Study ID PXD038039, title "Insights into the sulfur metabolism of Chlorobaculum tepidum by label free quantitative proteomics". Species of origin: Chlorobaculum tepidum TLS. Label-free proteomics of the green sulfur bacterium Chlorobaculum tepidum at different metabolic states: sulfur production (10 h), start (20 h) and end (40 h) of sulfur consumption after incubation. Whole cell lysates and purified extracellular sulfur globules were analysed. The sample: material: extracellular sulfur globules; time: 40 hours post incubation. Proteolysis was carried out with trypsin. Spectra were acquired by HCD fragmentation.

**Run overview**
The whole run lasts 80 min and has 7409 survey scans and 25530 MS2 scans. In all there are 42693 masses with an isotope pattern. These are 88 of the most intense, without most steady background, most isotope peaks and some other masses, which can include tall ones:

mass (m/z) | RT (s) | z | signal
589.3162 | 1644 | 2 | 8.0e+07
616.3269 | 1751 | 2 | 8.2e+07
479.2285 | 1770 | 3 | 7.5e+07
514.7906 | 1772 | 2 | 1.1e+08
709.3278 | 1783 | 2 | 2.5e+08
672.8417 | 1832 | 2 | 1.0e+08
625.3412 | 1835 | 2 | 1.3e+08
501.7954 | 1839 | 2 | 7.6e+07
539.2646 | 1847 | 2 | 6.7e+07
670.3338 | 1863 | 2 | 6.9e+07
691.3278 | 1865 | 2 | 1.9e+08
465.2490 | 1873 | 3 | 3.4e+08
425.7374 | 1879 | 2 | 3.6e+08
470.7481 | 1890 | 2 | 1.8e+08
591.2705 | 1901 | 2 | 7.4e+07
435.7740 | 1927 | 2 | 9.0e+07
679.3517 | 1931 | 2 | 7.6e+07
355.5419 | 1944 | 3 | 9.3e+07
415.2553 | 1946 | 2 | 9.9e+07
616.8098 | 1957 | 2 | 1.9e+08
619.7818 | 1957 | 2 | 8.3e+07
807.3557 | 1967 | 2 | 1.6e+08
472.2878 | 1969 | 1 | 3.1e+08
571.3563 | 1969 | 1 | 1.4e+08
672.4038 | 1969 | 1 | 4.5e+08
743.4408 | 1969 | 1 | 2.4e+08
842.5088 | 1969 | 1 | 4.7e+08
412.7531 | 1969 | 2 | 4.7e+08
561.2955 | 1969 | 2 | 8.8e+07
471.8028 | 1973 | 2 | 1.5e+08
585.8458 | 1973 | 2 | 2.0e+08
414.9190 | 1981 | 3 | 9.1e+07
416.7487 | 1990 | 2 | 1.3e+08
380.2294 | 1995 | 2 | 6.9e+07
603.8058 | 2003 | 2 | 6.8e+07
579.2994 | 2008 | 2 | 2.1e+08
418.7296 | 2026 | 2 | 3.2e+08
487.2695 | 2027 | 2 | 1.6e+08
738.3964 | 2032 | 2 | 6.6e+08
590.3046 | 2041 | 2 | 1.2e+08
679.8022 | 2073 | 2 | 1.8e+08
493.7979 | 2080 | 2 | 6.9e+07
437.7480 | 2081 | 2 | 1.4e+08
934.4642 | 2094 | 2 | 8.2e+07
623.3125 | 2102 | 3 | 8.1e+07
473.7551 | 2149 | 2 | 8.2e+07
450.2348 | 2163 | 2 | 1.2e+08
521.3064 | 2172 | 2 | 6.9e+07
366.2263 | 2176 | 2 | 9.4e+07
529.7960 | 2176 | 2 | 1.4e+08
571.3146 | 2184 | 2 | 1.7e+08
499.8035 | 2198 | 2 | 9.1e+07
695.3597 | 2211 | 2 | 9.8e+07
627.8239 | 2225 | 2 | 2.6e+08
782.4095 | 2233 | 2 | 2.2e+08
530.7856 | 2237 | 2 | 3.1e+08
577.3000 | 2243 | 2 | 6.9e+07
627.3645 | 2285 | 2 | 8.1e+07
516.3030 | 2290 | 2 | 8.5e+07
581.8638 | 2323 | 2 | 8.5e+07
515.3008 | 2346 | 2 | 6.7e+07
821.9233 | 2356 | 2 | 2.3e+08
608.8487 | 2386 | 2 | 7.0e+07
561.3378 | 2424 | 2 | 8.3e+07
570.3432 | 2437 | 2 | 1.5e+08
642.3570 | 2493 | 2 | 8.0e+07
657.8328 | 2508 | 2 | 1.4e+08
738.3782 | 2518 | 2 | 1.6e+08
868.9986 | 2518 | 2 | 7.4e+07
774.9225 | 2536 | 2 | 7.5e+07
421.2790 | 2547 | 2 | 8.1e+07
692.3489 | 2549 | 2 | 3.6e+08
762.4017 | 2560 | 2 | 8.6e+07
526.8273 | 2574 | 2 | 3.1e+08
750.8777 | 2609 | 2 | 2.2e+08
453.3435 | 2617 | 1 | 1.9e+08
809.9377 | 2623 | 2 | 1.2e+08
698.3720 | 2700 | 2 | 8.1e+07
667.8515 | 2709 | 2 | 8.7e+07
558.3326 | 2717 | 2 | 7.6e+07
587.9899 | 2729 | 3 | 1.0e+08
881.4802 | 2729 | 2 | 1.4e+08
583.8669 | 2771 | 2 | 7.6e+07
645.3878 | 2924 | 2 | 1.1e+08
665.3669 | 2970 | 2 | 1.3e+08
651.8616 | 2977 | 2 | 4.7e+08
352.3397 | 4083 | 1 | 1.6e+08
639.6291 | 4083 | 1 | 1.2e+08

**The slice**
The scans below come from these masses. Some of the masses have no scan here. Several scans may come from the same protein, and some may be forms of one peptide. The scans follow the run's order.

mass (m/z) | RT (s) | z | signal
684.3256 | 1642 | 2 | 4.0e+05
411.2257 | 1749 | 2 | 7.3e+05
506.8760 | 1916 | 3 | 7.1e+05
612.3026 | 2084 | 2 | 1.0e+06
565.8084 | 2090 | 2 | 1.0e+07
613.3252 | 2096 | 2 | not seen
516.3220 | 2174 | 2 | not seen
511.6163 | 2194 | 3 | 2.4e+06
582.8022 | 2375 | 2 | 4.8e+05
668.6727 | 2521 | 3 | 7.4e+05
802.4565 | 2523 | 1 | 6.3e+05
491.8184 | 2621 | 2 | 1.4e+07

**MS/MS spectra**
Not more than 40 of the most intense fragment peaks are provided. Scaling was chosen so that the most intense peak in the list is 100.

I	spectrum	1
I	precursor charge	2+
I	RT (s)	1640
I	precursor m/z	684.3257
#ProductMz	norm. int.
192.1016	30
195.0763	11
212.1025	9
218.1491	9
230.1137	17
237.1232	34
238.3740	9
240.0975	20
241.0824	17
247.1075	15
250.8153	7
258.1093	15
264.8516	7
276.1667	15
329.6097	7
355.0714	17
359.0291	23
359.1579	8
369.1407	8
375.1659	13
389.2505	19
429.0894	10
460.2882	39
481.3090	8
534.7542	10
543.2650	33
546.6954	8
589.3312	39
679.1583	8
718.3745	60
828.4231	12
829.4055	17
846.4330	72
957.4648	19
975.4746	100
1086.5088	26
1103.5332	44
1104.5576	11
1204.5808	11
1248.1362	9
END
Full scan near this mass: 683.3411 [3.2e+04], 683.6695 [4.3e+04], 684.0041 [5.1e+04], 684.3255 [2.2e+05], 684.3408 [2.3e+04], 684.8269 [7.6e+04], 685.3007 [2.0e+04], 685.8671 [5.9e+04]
Marked peaks:
276.1667 → y2 +TR
389.2505 → y3 +L
460.2882 → y4 +A
589.3312 → y5 +E
718.3745 → y6 +E
846.4330 → y7 +Q
975.4746 → y8 +E
1103.5332 → y9 +Q
1204.5808 → y10 +T
828.4231 → y7-H2O
829.4055 → y7-NH3
957.4648 → y8-H2O
1086.5088 → y9-NH3
543.2650 → y9-H2O++
247.1075 → b2-H2O
375.1659 → b3-H2O
237.1232 → a2
212.1025 → TQ-H2O internal
230.1137 → TQ internal
240.0975 → QE-H2O internal
258.1093 → QE internal
359.1579 → TQE internal
Proposed peptide: YTQEQEEALTR
Estimated confidence: high

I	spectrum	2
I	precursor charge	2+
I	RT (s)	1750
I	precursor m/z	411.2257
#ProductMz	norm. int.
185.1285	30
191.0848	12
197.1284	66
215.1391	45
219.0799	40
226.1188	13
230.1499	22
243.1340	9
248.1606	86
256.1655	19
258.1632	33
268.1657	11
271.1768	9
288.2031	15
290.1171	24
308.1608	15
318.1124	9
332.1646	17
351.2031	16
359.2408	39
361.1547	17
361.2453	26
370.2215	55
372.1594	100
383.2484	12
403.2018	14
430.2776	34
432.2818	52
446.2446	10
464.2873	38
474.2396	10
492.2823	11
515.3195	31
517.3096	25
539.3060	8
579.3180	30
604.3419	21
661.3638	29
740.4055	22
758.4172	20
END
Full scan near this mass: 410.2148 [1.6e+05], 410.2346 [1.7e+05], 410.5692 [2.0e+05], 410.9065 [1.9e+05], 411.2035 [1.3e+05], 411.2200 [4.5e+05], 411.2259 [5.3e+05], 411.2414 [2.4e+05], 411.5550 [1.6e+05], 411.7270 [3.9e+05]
Marked peaks:
248.1606 → y2 +TK
361.2453 → y3 +L
432.2818 → y4 +A
579.3180 → y5 +M[+15.9949]
243.1340 → b2 +EL
230.1499 → y2-H2O
515.3195 → y5-CH4SO
372.1594 → b3-H2O
215.1391 → a2
332.1646 → LM[+15.9949]A internal
Proposed peptide: ELM[+15.9949]ALTK
Estimated confidence: high

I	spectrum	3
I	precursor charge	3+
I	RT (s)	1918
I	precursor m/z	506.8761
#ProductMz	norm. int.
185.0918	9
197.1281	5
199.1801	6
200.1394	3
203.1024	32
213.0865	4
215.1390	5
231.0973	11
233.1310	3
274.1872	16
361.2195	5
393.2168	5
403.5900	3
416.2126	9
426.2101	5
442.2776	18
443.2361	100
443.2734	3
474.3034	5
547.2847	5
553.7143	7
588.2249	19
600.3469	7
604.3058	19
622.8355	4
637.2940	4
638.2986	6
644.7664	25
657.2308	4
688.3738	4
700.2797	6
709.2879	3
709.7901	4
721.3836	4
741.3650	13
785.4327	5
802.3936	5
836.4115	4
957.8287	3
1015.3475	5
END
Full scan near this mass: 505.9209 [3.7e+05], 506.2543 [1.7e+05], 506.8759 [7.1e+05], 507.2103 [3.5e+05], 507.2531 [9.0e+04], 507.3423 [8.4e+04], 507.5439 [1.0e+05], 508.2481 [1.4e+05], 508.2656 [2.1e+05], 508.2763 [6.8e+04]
Marked peaks: none made
Proposed peptide: unassigned

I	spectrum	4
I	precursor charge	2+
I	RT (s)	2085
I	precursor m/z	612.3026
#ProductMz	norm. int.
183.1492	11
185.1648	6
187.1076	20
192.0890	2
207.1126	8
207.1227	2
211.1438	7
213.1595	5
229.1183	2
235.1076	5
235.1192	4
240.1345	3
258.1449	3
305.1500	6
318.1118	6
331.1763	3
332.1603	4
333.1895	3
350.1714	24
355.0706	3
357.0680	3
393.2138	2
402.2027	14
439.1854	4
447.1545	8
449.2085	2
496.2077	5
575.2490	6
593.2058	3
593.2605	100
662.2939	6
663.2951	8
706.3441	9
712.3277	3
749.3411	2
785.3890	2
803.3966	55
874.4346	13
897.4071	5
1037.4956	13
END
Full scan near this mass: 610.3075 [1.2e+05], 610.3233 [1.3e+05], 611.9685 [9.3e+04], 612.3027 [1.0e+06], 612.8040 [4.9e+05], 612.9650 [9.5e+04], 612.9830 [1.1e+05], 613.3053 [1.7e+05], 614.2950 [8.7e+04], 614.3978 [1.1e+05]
Marked peaks:
439.1854 → y3 +M[+31.9898]EK
496.2077 → y4 +G
593.2605 → y5 +P
706.3441 → y6 +L
803.3966 → y7 +P
402.2027 → y7++
874.4346 → y8 +A
1037.4956 → y9 +Y
187.1076 → b2 +SV
350.1714 → b3 +Y
258.1449 → y2-H2O
575.2490 → y5-H2O
785.3890 → y7-H2O
332.1603 → b3-H2O
183.1492 → PL-CO internal
207.1126 → YA-CO internal
211.1438 → PL internal
235.1076 → YA internal
318.1118 → PGM[+31.9898] internal
447.1545 → PGM[+31.9898]E internal
Proposed peptide: SVYAPLPGM[+31.9898]EK
Estimated confidence: fairly high

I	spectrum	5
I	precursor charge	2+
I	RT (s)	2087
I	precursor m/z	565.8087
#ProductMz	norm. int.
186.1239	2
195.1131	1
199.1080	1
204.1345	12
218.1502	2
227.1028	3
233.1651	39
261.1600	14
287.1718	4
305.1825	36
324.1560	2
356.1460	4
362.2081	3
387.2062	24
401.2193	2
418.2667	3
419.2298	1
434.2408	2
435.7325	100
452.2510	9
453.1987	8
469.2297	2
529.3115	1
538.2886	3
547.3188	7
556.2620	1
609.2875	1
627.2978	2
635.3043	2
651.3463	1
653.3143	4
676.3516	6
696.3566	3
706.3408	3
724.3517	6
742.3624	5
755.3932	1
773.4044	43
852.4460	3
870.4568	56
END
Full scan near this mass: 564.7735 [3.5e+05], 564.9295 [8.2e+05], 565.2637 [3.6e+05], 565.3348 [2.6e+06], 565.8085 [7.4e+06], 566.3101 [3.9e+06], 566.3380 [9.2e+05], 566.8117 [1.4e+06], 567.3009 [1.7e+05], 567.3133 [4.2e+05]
Marked peaks:
218.1502 → y2 +AK
305.1825 → y3 +S
418.2667 → y4 +I
676.3516 → y6 +EE
773.4044 → y7 +P
387.2062 → y7++
870.4568 → y8 +P
435.7325 → y8++
261.1600 → b2 +FI
287.1718 → y3-H2O
755.3932 → y7-H2O
852.4460 → y8-H2O
233.1651 → a2
195.1131 → PP internal
199.1080 → PE-CO internal
227.1028 → PE internal
324.1560 → PPE internal
356.1460 → PEE internal
453.1987 → PPEE internal
469.2297 → PEEI internal
556.2620 → PEEIS internal
627.2978 → PEEISA internal
653.3143 → PPEEIS internal
Proposed peptide: FIPPEEISAK
Estimated confidence: high

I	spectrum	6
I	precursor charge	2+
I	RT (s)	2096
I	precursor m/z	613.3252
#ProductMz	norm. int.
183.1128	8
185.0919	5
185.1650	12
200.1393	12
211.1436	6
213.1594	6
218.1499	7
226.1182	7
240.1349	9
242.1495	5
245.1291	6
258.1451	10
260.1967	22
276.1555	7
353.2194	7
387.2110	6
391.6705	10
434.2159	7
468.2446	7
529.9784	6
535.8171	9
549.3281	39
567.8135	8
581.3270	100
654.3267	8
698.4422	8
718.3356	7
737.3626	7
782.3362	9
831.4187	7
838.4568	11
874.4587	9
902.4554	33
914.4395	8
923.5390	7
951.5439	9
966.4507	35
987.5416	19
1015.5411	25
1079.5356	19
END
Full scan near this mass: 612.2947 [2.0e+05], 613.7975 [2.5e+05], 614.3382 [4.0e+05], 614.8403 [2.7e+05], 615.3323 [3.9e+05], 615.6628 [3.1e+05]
Marked peaks:
260.1967 → y2 +LK
782.3362 → b6
391.6705 → b6++
966.4507 → b8 +LA
1079.5356 → b9 +L
387.2110 → b3-CH4SO
718.3356 → b6-CH4SO
831.4187 → b7-CH4SO
902.4554 → b8-CH4SO
1015.5411 → b9-CH4SO
581.3270 → parent-CH4SO++
Proposed peptide: M[+15.9949]FRPM[+15.9949]SLALK
Estimated confidence: fairly high

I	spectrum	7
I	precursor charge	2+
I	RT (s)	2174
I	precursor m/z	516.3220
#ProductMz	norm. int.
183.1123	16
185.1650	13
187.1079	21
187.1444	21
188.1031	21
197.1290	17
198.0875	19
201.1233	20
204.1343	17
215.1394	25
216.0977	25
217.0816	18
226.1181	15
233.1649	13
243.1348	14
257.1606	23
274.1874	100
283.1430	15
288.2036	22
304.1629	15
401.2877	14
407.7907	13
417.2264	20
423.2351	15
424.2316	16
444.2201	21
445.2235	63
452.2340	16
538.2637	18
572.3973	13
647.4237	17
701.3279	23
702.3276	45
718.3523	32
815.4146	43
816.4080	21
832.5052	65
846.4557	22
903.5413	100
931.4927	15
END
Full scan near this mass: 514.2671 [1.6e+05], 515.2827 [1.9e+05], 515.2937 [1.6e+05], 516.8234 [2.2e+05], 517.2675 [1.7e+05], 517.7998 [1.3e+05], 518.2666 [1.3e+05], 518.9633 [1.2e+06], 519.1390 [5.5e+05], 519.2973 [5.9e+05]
Marked peaks:
288.2036 → y2 +IR
401.2877 → y3 +I
647.4237 → y5 +FV
832.5052 → y7 +GQ
903.5413 → y8 +A
257.1606 → b3 +KAG
183.1123 → b2-NH3
Proposed peptide: KAGQFVIIR
Estimated confidence: high

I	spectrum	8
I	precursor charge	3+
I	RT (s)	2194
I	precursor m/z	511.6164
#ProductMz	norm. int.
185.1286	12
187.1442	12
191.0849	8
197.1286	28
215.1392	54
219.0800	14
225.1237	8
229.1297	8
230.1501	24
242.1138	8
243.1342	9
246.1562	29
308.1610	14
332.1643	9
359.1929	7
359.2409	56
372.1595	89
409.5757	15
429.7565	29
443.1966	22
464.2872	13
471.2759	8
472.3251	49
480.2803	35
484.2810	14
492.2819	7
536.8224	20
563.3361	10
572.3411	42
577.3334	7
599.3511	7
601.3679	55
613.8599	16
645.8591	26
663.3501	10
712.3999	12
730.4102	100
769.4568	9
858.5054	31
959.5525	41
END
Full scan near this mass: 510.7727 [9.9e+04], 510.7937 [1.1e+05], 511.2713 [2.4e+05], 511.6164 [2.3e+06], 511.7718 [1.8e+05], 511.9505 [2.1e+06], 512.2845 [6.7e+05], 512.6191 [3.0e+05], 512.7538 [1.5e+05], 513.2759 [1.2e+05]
Marked peaks:
246.1562 → y2 +AR
359.2409 → y3 +I
472.3251 → y4 +I
601.3679 → y5 +E
730.4102 → y6 +E
858.5054 → y7 +K
429.7565 → y7++
959.5525 → y8 +T
480.2803 → y8++
536.8224 → y9++ +L
572.3411 → y10++ +A
645.8591 → y11++ +M[+15.9949]
243.1342 → b2 +EL
229.1297 → y2-NH3
712.3999 → y6-H2O
471.2759 → y8-H2O++
563.3361 → y10-H2O++
613.8599 → y11-CH4SO++
225.1237 → b2-H2O
372.1595 → b3-H2O
443.1966 → b4-H2O
215.1392 → a2
185.1286 → AL internal
191.0849 → M[+15.9949]A-CO internal
219.0800 → M[+15.9949]A internal
230.1501 → TK internal
332.1643 → LM[+15.9949]A internal
359.1929 → TKE internal
Proposed peptide: ELM[+15.9949]ALTKEEIIAR
Estimated confidence: high

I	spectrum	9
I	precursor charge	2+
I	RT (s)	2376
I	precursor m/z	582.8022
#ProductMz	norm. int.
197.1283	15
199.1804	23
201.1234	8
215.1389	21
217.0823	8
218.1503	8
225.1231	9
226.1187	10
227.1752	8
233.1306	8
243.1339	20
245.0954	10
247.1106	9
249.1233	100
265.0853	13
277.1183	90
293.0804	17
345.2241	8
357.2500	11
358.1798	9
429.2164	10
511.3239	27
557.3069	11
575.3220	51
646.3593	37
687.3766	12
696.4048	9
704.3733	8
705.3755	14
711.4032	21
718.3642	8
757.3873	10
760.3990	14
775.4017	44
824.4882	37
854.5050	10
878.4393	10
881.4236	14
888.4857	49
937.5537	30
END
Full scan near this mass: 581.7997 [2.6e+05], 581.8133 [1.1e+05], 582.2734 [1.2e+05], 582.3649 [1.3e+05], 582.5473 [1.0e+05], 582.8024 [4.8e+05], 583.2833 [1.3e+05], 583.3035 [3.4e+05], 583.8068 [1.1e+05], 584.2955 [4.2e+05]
Marked peaks:
218.1503 → y2 +AK
575.3220 → y5 +PM[+15.9949]I
646.3593 → y6 +A
775.4017 → y7 +E
888.4857 → y8 +I
277.1183 → b2 +FE
201.1234 → y2-NH3
511.3239 → y5-CH4SO
711.4032 → y7-CH4SO
757.3873 → y7-H2O
824.4882 → y8-CH4SO
249.1233 → a2
215.1389 → EI-CO internal
225.1231 → EI-H2O internal
243.1339 → EI internal
245.0954 → PM[+15.9949] internal
358.1798 → PM[+15.9949]I internal
429.2164 → APM[+15.9949]I internal
Proposed peptide: FEIEAPM[+15.9949]IAK
Estimated confidence: high

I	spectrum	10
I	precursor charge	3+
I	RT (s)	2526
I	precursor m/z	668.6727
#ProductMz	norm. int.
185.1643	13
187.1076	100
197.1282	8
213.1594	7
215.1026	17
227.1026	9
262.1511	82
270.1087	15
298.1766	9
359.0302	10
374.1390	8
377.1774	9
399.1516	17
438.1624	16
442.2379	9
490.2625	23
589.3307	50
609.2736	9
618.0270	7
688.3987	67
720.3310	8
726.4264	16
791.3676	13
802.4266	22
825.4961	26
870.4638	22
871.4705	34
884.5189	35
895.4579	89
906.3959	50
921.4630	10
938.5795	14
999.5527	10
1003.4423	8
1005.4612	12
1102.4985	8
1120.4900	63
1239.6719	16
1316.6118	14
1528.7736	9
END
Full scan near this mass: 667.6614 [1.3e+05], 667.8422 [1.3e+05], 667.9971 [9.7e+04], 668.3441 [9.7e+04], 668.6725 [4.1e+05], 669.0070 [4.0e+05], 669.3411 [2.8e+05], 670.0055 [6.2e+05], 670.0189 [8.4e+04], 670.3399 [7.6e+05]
Marked peaks:
262.1511 → y2 +SR
377.1774 → y3 +D
490.2625 → y4 +I
589.3307 → y5 +V
688.3987 → y6 +V
884.5189 → y8 +PV
999.5527 → y9 +D
802.4266 → y14++
895.4579 → y16++ +GE
215.1026 → b2 +DV
1005.4612 → b9
1120.4900 → b10 +D
609.2736 → b11++ +P
1316.6118 → b12 +V
187.1076 → a2
185.1643 → VI-CO internal
197.1282 → PV internal
213.1594 → VI internal
Proposed peptide: DVGEGYRLDDPVVVIDSR
Estimated confidence: high

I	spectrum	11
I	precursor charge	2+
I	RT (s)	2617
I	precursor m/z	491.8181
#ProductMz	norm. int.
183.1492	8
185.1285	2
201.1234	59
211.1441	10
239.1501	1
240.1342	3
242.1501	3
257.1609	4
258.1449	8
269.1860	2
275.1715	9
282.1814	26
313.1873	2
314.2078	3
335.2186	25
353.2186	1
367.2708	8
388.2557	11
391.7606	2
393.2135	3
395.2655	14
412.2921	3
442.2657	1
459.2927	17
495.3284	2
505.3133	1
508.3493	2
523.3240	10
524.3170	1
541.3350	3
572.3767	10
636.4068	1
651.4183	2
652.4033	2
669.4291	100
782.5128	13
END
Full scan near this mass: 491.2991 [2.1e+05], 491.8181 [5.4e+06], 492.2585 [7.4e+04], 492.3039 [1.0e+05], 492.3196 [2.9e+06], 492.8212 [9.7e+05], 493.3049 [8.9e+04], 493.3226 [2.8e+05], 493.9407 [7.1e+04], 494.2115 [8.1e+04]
Marked peaks:
275.1715 → y2 +QK
388.2557 → y3 +L
459.2927 → y4 +A
572.3767 → y5 +L
669.4291 → y6 +P
335.2186 → y6++
782.5128 → y7 +I
391.7606 → y7++
201.1234 → b2 +SL
314.2078 → b3 +I
257.1609 → y2-H2O
258.1449 → y2-NH3
442.2657 → y4-NH3
652.4033 → y6-NH3
183.1492 → IP-CO internal
185.1285 → LA internal
211.1441 → IP internal
242.1501 → LQ internal
282.1814 → PLA internal
313.1873 → ALQ internal
395.2655 → IPLA internal
523.3240 → PLALQ internal
Proposed peptide: SLIPLALQK
Estimated confidence: high

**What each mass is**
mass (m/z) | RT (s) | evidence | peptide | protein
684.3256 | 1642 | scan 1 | YTQEQEEALTR | N-acetylmuramoyl-L-alanine amidase (Q8KD30)
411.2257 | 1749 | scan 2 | ELM[+15.9949]ALTK | Phytoene desaturase (Q8KE83)
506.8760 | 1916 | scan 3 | unknown | -
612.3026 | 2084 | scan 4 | SVYAPLPGM[+31.9898]EK | Phytoene desaturase (Q8KE83)
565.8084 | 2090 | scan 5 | FIPPEEISAK | Phytoene desaturase (Q8KE83)
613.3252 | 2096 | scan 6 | M[+15.9949]FRPM[+15.9949]SLALK | Phytoene desaturase (Q8KE83)
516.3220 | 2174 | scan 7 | KAGQFVIIR | Hydrogenase, putative (Q8KF58)
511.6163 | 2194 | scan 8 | ELM[+15.9949]ALTKEEIIAR | Phytoene desaturase (Q8KE83)
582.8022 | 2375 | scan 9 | FEIEAPM[+15.9949]IAK | Hydrogenase, putative (Q8KF58)
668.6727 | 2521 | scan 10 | DVGEGYRLDDPVVVIDSR | murF
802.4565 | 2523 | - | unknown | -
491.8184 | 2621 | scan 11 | SLIPLALQK | Phytoene desaturase (Q8KE83)

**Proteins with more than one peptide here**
- Scans 2, 4, 5, 6, 8 and 11: 6 peptides of Phytoene desaturase (CT0807, Q8KE83). These scans cover residues 136-144, 173-192, 364-376 and 405-415 of its 465 residues.
- Scans 7 and 9: 2 peptides of Hydrogenase, putative (CT0474, Q8KF58). These scans cover residues 17-26 and 29-37 of its 281 residues.